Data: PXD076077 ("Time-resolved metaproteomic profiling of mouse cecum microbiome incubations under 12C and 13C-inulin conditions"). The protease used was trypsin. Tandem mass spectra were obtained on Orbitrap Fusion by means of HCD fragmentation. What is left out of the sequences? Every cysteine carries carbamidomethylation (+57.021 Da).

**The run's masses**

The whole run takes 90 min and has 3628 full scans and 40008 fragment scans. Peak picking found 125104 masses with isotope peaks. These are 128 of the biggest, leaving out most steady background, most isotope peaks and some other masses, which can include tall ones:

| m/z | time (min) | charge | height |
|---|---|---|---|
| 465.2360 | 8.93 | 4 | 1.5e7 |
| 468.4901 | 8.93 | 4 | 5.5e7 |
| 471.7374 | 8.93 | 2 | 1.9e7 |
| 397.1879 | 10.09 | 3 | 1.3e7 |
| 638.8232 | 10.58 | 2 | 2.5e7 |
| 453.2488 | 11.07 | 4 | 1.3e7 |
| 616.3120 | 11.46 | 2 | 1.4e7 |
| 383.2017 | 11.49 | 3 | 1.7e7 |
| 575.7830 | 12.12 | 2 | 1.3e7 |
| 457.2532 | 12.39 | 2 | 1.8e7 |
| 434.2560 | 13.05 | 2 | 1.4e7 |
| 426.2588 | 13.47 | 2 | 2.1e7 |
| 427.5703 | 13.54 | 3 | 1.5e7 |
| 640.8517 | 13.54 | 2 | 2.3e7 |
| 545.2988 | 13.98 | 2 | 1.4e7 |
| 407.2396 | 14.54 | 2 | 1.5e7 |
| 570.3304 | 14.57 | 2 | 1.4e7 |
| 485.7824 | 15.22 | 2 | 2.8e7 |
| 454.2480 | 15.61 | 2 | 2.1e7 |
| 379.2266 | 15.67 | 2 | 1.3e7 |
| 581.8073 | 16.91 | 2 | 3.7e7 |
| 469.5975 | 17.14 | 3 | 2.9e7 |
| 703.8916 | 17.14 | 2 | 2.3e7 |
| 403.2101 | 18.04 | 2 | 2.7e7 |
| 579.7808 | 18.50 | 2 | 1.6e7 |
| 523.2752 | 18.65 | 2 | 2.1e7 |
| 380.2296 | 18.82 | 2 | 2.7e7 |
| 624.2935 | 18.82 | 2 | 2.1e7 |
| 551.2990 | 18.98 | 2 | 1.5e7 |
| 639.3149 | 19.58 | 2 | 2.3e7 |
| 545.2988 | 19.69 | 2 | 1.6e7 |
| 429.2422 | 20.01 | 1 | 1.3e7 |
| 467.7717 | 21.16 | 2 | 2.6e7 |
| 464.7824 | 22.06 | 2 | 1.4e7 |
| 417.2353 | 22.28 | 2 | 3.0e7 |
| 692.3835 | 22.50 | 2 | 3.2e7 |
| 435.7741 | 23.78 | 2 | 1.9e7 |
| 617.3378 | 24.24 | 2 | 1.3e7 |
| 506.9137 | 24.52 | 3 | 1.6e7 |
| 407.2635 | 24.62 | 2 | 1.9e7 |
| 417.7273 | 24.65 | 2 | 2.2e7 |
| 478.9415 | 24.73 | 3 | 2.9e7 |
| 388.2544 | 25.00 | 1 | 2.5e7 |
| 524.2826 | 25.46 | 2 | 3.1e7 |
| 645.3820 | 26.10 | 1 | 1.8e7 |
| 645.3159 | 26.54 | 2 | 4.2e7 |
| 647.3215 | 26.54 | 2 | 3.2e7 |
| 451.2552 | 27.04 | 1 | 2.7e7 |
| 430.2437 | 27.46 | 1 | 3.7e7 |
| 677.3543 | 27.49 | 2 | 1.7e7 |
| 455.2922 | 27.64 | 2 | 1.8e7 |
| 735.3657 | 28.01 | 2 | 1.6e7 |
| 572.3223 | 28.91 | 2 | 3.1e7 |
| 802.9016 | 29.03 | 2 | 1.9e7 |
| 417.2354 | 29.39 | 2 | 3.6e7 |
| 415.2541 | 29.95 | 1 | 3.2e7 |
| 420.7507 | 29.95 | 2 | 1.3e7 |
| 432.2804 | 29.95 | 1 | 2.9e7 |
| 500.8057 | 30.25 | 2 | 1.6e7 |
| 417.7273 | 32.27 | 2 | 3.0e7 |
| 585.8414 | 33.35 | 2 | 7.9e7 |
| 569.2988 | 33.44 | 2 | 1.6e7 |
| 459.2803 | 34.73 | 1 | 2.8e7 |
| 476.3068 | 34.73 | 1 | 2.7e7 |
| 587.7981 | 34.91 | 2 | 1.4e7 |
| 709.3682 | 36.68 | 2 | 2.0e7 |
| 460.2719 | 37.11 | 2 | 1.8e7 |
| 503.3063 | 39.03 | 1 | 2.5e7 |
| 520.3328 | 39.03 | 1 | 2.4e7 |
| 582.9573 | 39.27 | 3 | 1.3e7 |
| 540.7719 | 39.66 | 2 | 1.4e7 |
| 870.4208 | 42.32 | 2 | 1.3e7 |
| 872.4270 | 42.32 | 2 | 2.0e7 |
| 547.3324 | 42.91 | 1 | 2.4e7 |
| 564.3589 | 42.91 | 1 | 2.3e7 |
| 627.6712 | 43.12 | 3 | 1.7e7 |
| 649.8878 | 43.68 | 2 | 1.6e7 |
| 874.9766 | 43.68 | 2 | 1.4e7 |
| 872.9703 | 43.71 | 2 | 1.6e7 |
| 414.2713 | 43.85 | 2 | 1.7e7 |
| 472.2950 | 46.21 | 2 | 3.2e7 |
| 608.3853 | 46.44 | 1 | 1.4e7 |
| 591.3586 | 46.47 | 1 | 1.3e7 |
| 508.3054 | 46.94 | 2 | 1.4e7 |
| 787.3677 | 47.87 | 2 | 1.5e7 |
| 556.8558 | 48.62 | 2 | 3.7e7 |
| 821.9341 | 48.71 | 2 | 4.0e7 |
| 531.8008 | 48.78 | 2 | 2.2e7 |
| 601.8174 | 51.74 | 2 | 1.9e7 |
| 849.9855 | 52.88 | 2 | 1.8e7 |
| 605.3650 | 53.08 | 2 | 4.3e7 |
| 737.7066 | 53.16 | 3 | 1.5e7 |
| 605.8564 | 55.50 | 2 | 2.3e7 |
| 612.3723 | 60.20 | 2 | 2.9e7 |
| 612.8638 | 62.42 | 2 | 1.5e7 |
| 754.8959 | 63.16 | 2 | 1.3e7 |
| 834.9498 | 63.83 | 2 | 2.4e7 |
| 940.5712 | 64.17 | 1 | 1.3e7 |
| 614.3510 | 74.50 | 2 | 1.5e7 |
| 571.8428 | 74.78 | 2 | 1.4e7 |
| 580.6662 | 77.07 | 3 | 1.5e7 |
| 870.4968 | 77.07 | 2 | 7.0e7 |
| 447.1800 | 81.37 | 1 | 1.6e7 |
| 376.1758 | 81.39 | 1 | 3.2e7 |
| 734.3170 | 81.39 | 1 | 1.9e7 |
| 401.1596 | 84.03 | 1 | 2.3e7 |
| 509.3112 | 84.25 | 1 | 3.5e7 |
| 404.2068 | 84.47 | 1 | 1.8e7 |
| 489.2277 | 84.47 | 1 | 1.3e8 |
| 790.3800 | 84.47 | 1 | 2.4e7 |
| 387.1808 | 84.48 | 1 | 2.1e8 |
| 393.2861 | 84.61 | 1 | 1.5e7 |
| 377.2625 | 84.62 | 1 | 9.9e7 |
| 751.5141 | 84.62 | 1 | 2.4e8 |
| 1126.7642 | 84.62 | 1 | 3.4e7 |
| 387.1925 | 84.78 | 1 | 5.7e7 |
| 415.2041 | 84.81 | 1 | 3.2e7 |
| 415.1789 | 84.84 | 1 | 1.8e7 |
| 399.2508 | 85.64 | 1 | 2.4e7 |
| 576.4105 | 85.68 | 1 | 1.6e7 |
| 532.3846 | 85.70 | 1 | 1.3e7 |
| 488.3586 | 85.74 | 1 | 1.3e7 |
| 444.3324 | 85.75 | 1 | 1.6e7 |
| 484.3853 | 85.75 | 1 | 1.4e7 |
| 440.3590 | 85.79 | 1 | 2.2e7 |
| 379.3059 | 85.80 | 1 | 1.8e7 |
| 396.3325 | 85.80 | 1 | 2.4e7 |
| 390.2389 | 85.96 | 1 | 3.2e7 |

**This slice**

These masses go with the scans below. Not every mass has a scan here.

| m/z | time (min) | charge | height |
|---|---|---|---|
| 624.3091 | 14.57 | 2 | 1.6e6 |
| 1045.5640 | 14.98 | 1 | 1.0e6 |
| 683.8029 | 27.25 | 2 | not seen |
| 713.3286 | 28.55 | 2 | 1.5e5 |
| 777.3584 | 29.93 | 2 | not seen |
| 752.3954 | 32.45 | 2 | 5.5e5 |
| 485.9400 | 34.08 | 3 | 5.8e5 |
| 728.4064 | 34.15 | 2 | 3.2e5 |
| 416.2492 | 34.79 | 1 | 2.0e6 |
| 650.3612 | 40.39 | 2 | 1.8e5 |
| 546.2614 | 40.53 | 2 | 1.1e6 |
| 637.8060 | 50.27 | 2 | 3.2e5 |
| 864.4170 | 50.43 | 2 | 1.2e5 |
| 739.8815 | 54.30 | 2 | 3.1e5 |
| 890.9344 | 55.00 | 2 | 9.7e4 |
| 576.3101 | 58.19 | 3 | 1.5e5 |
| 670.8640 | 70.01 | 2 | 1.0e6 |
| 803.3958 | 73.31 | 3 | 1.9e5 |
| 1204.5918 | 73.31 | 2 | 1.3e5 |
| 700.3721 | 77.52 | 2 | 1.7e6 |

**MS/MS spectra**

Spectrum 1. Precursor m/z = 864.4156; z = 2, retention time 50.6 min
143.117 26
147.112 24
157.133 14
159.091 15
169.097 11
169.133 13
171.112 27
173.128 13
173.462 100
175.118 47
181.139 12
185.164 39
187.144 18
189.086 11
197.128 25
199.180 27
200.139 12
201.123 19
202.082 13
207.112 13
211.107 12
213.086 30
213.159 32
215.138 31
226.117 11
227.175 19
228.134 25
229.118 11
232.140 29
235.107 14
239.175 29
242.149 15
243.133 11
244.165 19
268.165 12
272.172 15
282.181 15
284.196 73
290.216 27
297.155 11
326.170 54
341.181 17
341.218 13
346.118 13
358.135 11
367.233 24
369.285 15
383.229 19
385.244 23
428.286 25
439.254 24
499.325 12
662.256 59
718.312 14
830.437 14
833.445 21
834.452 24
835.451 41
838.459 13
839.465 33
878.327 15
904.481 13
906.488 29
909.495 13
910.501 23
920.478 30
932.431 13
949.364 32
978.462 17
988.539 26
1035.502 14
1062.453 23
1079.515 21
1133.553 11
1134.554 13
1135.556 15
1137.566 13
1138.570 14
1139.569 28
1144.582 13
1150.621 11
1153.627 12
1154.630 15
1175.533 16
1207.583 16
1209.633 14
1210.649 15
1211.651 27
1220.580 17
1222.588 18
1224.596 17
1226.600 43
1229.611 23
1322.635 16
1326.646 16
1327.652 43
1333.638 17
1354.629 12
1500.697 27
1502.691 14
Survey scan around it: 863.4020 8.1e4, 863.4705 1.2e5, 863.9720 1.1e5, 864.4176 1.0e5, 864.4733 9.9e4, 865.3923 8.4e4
Peptide call: VQPDLLLATDPDCDR (probable)
Fragment matches: y1 175.118 | a2 200.139 | b2-NH3 211.107 | b2 228.134 | y5 662.256 | y7 878.327 | y8 949.364 | y9 1062.453 | y10 1175.533 | y13 1500.697

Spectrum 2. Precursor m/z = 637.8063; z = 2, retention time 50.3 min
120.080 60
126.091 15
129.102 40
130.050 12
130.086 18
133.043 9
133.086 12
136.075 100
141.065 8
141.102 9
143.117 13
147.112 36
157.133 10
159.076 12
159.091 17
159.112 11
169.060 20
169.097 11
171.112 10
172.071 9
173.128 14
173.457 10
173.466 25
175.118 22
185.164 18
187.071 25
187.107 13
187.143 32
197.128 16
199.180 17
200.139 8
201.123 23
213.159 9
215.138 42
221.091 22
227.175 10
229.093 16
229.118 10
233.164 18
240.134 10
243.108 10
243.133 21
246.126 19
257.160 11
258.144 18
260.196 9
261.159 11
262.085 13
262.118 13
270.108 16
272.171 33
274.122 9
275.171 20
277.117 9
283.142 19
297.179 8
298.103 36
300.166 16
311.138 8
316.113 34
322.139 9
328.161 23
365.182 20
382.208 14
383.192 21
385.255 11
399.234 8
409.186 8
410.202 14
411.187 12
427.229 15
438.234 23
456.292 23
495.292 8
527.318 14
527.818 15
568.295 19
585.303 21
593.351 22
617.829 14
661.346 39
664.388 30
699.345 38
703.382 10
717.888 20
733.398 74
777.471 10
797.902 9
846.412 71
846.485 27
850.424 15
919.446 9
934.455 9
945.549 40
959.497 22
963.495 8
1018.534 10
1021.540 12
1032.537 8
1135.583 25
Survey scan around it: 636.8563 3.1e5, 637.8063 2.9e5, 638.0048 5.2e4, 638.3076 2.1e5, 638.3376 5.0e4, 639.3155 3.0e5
Peptide call: EGEIFNFYQK (confident)
Fragment matches: imm F 120.080 | y1-H2O 129.102 | y1-NH3 130.086 | imm Y 136.075 | y1 147.112 | a2 159.076 | b2-H2O 169.060 | b2 187.071 | y2-H2O 257.160 | y2-NH3 258.144 | y2 275.171 | b3-H2O 298.103 | b3 316.113 | internal-FNF 409.186 | b4-H2O 411.187 | y3 438.234 | y4 585.303 | y5 699.345 | y6 846.412 | y7 959.497

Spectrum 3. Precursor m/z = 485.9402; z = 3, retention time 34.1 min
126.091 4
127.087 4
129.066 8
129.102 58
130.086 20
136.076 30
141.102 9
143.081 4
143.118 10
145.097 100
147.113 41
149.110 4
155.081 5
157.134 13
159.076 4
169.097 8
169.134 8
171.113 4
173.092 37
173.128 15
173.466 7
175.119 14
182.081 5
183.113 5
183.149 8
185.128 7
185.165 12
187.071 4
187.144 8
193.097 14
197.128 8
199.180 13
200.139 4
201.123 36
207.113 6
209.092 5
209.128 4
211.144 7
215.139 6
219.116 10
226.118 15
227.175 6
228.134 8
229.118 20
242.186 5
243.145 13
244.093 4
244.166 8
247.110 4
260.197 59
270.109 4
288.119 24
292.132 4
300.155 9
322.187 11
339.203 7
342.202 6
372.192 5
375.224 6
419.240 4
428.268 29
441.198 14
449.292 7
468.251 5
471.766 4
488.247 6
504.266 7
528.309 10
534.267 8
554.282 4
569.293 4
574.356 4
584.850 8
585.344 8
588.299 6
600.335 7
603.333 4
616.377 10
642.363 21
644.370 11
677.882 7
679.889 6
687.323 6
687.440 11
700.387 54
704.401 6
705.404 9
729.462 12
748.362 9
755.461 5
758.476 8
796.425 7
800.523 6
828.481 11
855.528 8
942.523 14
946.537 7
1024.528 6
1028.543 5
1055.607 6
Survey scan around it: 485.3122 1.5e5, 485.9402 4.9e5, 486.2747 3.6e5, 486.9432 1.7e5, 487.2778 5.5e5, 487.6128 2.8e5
Peptide call: TADLLNKPVEDLK (confident)
Fragment matches: y1-H2O 129.102 | y1-NH3 130.086 | a2 145.097 | y1 147.113 | b2-H2O 155.081 | b2 173.092 | y2-H2O 242.186 | y2 260.197 | b3-H2O 270.109 | b3 288.119 | internal-ADL 300.155 | internal-DLL 342.202 | y3 375.224 | internal-PVED 441.198 | y8^2+ 471.766 | y4 504.266 | y9^2+ 528.309 | internal-PVEDL 554.282 | y10^2+ 584.850 | y5 603.333 | y11^2+ 642.363 | y12^2+ 677.882 | y6 700.387 | y7 828.481 | y8 942.523 | y9 1055.607

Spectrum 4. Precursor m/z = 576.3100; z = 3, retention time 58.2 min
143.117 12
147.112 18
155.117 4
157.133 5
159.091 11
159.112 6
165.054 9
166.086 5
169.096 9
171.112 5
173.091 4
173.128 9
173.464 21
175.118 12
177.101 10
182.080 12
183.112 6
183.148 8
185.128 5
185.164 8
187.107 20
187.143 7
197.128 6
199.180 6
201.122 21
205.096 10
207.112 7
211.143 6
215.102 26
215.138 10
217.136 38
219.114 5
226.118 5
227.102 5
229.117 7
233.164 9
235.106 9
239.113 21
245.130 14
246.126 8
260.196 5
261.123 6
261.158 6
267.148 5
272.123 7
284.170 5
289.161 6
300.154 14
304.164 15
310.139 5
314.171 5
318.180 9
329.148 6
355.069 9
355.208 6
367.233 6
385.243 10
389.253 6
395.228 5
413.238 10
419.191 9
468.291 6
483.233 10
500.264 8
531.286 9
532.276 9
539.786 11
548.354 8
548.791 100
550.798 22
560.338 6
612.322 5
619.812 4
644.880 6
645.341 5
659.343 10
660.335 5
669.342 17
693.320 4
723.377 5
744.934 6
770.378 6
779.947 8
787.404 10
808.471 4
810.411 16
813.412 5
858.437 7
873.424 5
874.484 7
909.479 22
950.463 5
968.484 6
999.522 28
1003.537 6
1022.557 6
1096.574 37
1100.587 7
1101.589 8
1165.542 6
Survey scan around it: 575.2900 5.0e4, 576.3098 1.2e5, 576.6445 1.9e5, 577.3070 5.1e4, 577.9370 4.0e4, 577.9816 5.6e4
Peptide call: VDVGFLPPDGYVLAHK (confident)
Fragment matches: y1 147.112 | a2 187.107 | b2 215.102 | internal-DVG 272.123 | y2 284.170 | internal-VGF 304.164 | internal-PPD 310.139 | b3 314.171 | internal-GFL 318.180 | y3 355.208 | internal-DVGF 419.191 | y4 468.291 | y9^2+ 500.264 | y10-H2O^2+ 539.786 | y10^2+ 548.791 | y9 999.522 | y10 1096.574

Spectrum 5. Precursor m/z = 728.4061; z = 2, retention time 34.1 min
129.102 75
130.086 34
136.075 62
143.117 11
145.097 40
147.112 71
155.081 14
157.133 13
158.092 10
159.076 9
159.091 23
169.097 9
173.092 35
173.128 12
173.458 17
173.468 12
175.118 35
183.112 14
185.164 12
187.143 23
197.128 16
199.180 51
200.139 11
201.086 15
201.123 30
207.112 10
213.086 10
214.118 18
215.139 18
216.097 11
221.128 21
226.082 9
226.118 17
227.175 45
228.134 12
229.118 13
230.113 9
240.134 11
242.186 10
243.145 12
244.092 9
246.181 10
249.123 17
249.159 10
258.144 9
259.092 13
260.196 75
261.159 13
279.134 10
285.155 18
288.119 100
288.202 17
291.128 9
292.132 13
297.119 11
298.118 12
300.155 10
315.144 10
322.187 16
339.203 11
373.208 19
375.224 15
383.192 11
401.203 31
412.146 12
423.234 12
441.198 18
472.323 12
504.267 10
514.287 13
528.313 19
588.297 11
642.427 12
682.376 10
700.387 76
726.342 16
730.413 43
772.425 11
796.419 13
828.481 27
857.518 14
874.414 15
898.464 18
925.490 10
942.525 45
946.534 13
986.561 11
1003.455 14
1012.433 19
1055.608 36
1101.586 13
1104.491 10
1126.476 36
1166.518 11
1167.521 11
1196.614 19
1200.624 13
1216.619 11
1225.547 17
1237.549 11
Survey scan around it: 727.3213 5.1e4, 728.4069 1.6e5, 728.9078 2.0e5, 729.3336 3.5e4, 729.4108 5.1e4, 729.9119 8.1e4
The same neutral mass as scan 3, at another charge and at about the same time. Recurring here: scan 3's y2, y3, y4, y6, y7, y8, y9 and y9^2+.
Peptide call: TADLLNKPVEDLK (confident)
Fragment matches: y1-H2O 129.102 | y1-NH3 130.086 | a2 145.097 | y1 147.112 | b2-H2O 155.081 | b2 173.092 | y2-H2O 242.186 | y2 260.196 | b3 288.119 | internal-ADL 300.155 | a4 373.208 | y3 375.224 | b4-H2O 383.192 | b4 401.203 | internal-PVED 441.198 | y4 504.267 | b5 514.287 | y9^2+ 528.313 | y6-H2O 682.376 | y6 700.387 | y7 828.481 | y8-NH3 925.490 | y8 942.525 | y9 1055.608 | b11 1196.614

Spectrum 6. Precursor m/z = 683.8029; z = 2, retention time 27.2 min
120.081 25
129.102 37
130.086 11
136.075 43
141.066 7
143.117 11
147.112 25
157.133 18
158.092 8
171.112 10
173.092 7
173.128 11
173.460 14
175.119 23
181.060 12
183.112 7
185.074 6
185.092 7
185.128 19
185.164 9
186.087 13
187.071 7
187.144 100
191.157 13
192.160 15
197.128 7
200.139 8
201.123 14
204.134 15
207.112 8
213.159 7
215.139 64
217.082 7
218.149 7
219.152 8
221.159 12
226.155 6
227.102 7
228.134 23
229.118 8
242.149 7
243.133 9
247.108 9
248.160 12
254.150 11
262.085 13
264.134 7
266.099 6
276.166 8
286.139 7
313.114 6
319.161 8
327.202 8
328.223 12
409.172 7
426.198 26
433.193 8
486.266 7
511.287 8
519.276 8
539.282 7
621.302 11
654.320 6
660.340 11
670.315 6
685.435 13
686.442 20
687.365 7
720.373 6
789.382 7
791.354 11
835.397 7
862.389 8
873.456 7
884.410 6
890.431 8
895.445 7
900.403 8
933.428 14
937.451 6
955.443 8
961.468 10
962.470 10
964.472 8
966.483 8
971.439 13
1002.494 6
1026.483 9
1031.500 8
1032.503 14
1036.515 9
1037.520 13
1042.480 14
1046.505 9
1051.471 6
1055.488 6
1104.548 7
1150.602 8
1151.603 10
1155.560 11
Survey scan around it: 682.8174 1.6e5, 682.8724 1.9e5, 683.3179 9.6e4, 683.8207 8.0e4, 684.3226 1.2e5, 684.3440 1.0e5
Peptide call: ANETDDVSEVMR selected as M+1 (probable)
Fragment matches: a2 158.092 | y1 175.119 | b2 186.087 | y5 621.302 | y6 720.373 | y7 835.397 | y9 1051.471

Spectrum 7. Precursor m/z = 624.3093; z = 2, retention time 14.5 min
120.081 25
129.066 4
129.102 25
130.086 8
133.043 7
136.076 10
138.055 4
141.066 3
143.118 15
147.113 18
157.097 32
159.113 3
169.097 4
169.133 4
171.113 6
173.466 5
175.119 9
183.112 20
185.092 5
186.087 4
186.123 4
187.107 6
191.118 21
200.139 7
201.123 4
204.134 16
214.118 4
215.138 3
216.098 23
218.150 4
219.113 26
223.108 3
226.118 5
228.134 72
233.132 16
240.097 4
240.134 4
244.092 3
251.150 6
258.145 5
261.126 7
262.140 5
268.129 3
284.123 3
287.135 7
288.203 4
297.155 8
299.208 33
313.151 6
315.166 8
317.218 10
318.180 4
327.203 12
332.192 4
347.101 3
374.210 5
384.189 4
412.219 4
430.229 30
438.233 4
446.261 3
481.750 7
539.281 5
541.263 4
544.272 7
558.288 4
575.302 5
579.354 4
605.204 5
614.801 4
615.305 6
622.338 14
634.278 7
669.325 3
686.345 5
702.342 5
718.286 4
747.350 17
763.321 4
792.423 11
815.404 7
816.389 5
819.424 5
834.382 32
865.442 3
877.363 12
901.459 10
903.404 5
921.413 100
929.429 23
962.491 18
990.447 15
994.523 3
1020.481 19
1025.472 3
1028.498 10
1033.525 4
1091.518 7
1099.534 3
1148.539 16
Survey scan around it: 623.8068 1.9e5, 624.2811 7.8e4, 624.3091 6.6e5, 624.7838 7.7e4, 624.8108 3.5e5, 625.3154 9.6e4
Peptide call: VGAVSSGDEEIGK (confident)
Fragment matches: internal-GA 129.066 | a2 129.102 | y1-NH3 130.086 | internal-AV-CO 143.118 | y1 147.113 | b2 157.097 | internal-AV 171.113 | y2-H2O 186.123 | y2-NH3 187.107 | a3 200.139 | y2 204.134 | b3 228.134 | internal-AVS-H2O 240.134 | internal-AVS 258.145 | y3-H2O 299.208 | internal-GAVS 315.166 | y3 317.218 | b4 327.203 | y4 446.261 | b7 558.288 | y5 575.302 | parent-H2O^2+ 615.305 | y7 747.350 | y8 834.382 | y9-H2O 903.404 | y9 921.413 | y10 1020.481 | y11 1091.518 | y12 1148.539

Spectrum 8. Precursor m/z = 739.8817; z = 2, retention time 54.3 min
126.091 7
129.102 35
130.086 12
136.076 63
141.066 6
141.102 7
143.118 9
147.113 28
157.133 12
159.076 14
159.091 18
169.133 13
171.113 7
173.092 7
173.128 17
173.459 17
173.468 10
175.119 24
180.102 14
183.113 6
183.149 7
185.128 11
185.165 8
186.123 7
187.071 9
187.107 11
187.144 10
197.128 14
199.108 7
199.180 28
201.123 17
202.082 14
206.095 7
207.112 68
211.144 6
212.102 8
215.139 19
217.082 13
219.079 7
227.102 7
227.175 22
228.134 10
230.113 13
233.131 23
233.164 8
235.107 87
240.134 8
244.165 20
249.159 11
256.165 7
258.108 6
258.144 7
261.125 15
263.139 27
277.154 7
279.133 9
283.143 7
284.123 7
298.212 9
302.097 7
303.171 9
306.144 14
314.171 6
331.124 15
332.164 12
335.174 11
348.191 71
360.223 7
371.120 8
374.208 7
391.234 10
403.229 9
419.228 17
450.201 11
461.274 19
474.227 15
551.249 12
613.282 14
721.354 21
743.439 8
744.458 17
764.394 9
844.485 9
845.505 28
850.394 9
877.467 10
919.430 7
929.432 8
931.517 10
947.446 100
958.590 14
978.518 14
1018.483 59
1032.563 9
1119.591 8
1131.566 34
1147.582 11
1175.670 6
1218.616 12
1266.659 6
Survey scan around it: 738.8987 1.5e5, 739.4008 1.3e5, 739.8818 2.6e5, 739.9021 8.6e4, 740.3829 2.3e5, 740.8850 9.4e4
Peptide call: AYILAPQ(deam)GLTDGMK (confident)
Fragment matches: y1-H2O 129.102 | y1-NH3 130.086 | imm Y 136.076 | internal-GL-CO 143.118 | y1 147.113 | internal-LA-CO 157.133 | internal-Q(deam)G-CO 159.076 | internal-GL 171.113 | internal-LA 185.128 | internal-Q(deam)G 187.071 | internal-LT-CO 187.144 | internal-LT-H2O 197.128 | internal-PQ(deam)-CO 199.108 | internal-IL-CO 199.180 | a2 207.112 | internal-LT 215.139 | internal-TD 217.082 | internal-PQ(deam) 227.102 | internal-IL 227.175 | b2 235.107 | internal-YI-CO 249.159 | y2-NH3 261.125 | internal-YI 277.154 | internal-PQ(deam)G 284.123 | internal-ILA 298.212 | y3 335.174 | b3 348.191 | y4 450.201 | b4 461.274 | y9^2+ 474.227 | y5 551.249 | internal-PQ(deam)GLTD 613.282 | y7 721.354 | y8 850.394 | y9-H2O 929.432 | y9 947.446 | y10 1018.483 | y11 1131.566

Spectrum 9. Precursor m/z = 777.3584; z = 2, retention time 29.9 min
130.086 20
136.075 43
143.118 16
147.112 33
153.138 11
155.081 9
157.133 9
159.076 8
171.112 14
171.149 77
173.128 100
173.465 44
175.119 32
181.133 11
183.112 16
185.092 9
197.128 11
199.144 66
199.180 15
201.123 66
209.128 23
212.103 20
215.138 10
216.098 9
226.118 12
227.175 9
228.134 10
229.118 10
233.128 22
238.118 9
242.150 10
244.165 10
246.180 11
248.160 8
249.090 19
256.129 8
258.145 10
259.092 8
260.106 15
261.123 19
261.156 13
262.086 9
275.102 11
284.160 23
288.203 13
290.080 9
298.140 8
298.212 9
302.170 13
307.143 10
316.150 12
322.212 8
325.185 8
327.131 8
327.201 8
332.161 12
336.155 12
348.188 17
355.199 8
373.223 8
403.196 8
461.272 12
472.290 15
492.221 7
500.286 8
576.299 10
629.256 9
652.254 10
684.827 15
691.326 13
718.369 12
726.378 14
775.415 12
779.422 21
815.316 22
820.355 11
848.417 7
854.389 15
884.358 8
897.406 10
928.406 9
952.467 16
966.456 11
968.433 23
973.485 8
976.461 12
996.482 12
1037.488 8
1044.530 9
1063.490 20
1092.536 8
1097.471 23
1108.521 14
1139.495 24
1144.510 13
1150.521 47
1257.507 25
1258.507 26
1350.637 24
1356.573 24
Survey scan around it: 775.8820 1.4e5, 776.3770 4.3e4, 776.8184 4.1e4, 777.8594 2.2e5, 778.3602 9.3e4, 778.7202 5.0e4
Peptide call: VTVDPNIYCGQCK (confident)
Fragment matches: y1-NH3 130.086 | imm Y 136.075 | y1 147.112 | a2 173.128 | b2-H2O 183.112 | b2 201.123 | internal-TVD-H2O 298.140 | y2 307.143 | internal-TVD 316.150 | internal-PNI 325.185 | internal-DPN 327.131 | y4 492.221 | y5 652.254 | y6 815.316 | y7 928.406 | y9 1139.495

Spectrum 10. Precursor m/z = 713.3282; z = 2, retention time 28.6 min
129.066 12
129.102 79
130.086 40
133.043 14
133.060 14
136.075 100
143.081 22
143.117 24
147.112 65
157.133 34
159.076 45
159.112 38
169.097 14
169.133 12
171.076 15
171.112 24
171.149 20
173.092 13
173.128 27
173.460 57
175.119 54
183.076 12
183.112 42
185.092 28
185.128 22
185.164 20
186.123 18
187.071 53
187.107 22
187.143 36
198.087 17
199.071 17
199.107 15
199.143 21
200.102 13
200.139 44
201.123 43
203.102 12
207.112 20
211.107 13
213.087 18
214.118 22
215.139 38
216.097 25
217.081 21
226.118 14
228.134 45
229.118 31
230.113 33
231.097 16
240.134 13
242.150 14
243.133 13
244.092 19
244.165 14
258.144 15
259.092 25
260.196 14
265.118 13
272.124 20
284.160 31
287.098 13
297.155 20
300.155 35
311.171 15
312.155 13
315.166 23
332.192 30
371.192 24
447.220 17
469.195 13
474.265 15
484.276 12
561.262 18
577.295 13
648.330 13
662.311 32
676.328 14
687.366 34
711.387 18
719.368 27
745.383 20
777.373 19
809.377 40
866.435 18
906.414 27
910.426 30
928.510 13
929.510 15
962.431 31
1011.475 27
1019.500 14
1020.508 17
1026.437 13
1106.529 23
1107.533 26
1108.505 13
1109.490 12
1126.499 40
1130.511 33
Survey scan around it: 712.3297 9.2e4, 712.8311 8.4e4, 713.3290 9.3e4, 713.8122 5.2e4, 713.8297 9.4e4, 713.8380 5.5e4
Peptide call: DAIDTTFTNDGQK (confident)
Fragment matches: y1-H2O 129.102 | y1-NH3 130.086 | y1 147.112 | a2 159.076 | b2 187.071 | y2-NH3 258.144 | internal-NDG 287.098 | b3 300.155 | y3-NH3 315.166 | y3 332.192 | y4 447.220 | y5 561.262 | y6 662.311 | y7 809.377 | y8 910.426 | y9 1011.475 | y10 1126.499

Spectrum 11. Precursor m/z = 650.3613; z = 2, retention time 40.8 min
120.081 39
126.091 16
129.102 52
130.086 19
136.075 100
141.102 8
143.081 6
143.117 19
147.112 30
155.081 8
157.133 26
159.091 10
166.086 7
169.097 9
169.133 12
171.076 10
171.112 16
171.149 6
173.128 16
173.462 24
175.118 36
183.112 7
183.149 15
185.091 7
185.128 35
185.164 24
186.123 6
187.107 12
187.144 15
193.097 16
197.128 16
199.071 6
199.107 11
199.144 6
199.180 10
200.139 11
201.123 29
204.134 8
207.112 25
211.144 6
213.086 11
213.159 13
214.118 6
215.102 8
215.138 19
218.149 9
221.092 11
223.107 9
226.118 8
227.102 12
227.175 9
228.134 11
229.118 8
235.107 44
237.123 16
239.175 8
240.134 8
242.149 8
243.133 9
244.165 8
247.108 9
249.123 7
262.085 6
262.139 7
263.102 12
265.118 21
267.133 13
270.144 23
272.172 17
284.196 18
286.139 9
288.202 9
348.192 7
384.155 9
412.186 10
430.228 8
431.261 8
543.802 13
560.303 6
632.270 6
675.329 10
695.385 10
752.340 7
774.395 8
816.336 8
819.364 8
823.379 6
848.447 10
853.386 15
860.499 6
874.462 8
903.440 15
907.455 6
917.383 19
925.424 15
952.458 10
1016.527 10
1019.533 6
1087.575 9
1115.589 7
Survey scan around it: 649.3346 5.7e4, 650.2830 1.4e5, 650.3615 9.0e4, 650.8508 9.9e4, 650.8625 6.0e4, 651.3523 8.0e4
Peptide call: IAVLEVDEANVK (probable)
Fragment matches: y1-H2O 129.102 | y1-NH3 130.086 | y1 147.112 | a2 157.133 | b2 185.128 | b3 284.196 | y4 431.261 | y5 560.303 | y6 675.329 | y7 774.395 | y8 903.440 | y9 1016.527 | y10 1115.589

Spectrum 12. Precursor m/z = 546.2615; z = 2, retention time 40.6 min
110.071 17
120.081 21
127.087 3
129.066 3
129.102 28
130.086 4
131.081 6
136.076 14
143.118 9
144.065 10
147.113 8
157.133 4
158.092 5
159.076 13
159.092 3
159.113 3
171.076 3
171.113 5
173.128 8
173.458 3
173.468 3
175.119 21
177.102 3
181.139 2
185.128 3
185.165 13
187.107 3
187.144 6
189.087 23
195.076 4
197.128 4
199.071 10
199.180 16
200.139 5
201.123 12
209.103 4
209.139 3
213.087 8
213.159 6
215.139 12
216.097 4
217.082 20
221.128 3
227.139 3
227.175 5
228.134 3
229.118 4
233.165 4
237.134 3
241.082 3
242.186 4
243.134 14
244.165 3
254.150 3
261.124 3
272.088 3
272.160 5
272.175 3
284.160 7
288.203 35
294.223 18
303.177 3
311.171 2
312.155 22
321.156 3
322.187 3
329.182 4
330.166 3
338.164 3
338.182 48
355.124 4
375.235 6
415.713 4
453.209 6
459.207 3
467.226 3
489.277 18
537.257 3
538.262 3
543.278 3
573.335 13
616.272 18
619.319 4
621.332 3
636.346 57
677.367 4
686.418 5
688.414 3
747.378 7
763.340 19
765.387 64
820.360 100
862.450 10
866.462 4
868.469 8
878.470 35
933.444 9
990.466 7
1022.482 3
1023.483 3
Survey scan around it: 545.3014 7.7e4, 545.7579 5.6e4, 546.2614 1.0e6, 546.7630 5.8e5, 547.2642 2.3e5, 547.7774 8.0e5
Peptide call: TGIGFYDYR (confident)
Fragment matches: imm F 120.081 | a2 131.081 | imm Y 136.076 | y1-NH3 158.092 | b2 159.076 | y1 175.119 | internal-GIG 228.134 | a3 244.165 | b3-H2O 254.150 | b3 272.160 | b4-H2O 311.171 | y2-NH3 321.156 | b4 329.182 | y2 338.182 | y3 453.209 | y7^2+ 467.226 | parent-H2O^2+ 537.257 | y4 616.272 | y5 763.340 | y6 820.360 | y7 933.444 | y8 990.466

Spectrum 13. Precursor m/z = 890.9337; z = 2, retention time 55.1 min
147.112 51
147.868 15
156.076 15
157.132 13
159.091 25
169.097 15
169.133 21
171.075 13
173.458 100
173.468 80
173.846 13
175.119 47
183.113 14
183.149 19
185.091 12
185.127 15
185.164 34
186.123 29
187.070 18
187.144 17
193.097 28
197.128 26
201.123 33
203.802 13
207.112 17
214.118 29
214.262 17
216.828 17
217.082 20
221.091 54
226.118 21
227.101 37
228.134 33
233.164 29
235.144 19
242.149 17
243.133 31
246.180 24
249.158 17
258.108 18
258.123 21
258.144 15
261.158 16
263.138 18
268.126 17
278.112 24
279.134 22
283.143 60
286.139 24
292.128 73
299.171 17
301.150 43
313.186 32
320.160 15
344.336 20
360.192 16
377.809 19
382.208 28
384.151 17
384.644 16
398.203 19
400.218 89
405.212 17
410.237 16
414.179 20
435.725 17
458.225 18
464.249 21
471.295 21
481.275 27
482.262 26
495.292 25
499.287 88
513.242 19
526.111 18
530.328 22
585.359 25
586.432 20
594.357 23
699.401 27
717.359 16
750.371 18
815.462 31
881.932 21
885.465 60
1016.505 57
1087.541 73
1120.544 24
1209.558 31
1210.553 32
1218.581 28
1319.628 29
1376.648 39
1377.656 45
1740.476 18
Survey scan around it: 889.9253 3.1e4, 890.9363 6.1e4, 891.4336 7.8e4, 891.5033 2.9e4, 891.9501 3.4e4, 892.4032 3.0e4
Peptide call: YGALGTMAMGEGGPELVK (confident)
Fragment matches: y1 147.112 | a2 193.097 | b2 221.091 | internal-GAL 242.149 | y2 246.180 | b3 292.128 | internal-GALG 299.171 | b4 405.212 | y5 585.359 | y7 699.401 | parent-H2O^2+ 881.932 | y9 885.465 | y10 1016.505 | y11 1087.541 | y12 1218.581 | y13 1319.628 | y14 1376.648 | y14 M+1 1377.656

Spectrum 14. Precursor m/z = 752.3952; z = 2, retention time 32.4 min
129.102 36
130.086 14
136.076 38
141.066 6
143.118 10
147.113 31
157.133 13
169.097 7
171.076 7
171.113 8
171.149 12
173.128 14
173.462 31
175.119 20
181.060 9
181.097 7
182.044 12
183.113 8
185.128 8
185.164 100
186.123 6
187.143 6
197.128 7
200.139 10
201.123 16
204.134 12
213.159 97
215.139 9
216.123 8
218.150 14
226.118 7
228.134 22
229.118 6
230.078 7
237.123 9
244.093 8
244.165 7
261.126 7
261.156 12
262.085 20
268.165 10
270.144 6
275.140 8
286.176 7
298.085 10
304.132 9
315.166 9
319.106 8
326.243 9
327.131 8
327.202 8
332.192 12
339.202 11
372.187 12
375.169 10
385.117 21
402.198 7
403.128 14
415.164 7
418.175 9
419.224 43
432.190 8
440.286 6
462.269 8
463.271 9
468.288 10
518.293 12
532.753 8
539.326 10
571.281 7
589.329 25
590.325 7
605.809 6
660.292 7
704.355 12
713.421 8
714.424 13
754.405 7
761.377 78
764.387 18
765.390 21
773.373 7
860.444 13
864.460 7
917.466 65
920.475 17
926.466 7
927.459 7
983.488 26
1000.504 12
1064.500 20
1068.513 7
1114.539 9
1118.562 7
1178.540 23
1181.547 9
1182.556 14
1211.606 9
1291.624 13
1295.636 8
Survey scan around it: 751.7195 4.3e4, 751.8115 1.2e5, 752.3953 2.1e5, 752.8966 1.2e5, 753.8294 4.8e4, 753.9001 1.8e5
Peptide call: IVLNM(ox)GVGDAVSNAK (confident)
Fragment matches: y1-H2O 129.102 | y1-NH3 130.086 | internal-AV-CO 143.118 | y1 147.113 | internal-AV 171.113 | a2 185.164 | y2-H2O 200.139 | y2-NH3 201.123 | b2 213.159 | y2 218.150 | internal-LN 228.134 | internal-GDA 244.093 | internal-NM(ox) 262.085 | internal-M(ox)GV 304.132 | y3-NH3 315.166 | internal-NM(ox)G 319.106 | b3 326.243 | internal-VLN 327.202 | y3 332.192 | y8-H2O^2+ 372.187 | internal-LNM(ox) 375.169 | y4-NH3 402.198 | internal-NM(ox)GV 418.175 | y4 419.224 | internal-LNM(ox)G 432.190 | b4 440.286 | y5 518.293 | y11^2+ 532.753 | y6 589.329 | y7 704.355 | y8 761.377 | y9 860.444 | y10 917.466 | y11-CH4SO 1000.504 | y11 1064.500 | y12-CH4SO 1114.539 | y12 1178.540 | y13 1291.624

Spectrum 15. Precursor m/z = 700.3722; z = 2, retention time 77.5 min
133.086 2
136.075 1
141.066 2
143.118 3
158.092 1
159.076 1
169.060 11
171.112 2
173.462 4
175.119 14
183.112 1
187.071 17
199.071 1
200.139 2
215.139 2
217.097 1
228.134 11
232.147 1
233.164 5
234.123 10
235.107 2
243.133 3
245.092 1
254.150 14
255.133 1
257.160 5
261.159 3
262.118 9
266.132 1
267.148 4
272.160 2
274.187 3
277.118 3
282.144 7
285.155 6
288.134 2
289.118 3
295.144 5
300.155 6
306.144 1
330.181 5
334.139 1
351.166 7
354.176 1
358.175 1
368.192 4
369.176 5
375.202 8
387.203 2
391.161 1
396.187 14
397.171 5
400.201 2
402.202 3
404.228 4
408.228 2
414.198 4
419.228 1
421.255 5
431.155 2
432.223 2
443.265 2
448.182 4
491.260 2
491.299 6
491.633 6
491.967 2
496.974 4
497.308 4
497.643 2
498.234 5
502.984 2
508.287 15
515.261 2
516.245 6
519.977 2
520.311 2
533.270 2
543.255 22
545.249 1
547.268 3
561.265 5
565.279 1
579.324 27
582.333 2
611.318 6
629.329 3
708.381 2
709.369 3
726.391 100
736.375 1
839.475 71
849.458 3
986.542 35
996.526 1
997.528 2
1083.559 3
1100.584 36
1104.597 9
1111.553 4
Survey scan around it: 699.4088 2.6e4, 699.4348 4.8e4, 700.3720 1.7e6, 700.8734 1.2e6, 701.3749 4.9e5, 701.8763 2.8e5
Peptide call: EGINFIFASFVR (confident)
Fragment matches: internal-GI-CO 143.118 | y1-NH3 158.092 | a2 159.076 | b2-H2O 169.060 | internal-GI 171.112 | y1 175.119 | b2 187.071 | internal-IN-CO 200.139 | internal-SF-H2O 217.097 | internal-IN 228.134 | internal-FI-CO 233.164 | internal-NF-CO 234.123 | internal-SF 235.107 | y2-NH3 257.160 | internal-FI 261.159 | internal-NF 262.118 | a3 272.160 | y2 274.187 | b3-H2O 282.144 | internal-GIN 285.155 | internal-FAS-H2O 288.134 | b3 300.155 | internal-FAS 306.144 | internal-INF 375.202 | b4-H2O 396.187 | b4-NH3 397.171 | y3-NH3 404.228 | internal-FIF 408.228 | b4 414.198 | internal-IFAS 419.228 | y3 421.255 | internal-GINF 432.223 | y4-NH3 491.260 | y4 508.287 | a5 533.270 | b5-H2O 543.255 | b5 561.265 | y5 579.324 | y6-H2O 708.381 | y6-NH3 709.369 | y6 726.391 | y7 839.475 | y8 986.542 | y9-NH3 1083.559 | y9 1100.584

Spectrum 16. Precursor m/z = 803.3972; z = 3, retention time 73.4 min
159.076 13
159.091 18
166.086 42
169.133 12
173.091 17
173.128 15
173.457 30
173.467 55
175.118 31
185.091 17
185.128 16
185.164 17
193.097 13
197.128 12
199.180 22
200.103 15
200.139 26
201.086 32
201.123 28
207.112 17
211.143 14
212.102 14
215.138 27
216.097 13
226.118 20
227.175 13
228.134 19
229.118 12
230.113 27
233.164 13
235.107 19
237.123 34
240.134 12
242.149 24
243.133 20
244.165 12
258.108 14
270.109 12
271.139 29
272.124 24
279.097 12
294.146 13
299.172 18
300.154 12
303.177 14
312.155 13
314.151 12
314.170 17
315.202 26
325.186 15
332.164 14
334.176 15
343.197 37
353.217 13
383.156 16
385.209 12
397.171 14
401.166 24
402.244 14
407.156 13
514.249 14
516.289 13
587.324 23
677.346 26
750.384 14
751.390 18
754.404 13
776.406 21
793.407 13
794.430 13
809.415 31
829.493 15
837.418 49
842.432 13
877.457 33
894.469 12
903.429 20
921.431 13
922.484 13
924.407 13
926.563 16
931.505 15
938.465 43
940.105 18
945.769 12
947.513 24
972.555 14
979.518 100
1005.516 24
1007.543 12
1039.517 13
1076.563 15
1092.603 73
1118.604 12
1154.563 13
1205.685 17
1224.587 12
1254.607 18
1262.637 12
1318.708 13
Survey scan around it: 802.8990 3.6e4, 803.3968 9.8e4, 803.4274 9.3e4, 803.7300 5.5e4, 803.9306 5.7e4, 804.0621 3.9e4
Peptide call: AGYDTTVMTVITNTTSYANVQR selected as M+2 (probable)
Fragment matches: y1 175.118 | y2 303.177 | y3 402.244 | b4 407.156 | y4 516.289 | y5 587.324 | y6 750.384 | y6 M+1 751.390 | y7 837.418 | y8-NH3 921.431 | y8 938.465 | y9 1039.517 | y11 1254.607

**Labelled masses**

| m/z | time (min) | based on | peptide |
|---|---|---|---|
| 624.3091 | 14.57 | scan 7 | VGAVSSGDEEIGK |
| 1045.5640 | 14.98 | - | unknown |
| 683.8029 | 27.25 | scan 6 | ANETDDVSEVMR selected as M+1 |
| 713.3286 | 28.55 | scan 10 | DAIDTTFTNDGQK |
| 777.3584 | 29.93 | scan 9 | VTVDPNIYCGQCK |
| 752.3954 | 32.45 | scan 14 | IVLNM(ox)GVGDAVSNAK |
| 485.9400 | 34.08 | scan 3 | TADLLNKPVEDLK |
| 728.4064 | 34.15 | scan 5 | TADLLNKPVEDLK |
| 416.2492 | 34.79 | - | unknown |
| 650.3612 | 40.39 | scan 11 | IAVLEVDEANVK |
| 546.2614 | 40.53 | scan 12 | TGIGFYDYR |
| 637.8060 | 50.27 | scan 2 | EGEIFNFYQK |
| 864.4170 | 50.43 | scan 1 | VQPDLLLATDPDCDR |
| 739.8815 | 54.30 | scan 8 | AYILAPQ(deam)GLTDGMK |
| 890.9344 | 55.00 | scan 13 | YGALGTMAMGEGGPELVK |
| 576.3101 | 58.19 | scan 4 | VDVGFLPPDGYVLAHK |
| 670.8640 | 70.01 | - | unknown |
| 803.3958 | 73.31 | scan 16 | AGYDTTVMTVITNTTSYANVQR selected as M+2 |
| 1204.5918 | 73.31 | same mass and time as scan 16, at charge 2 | AGYDTTVMTVITNTTSYANVQR selected as M+2 |
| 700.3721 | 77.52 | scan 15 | EGINFIFASFVR |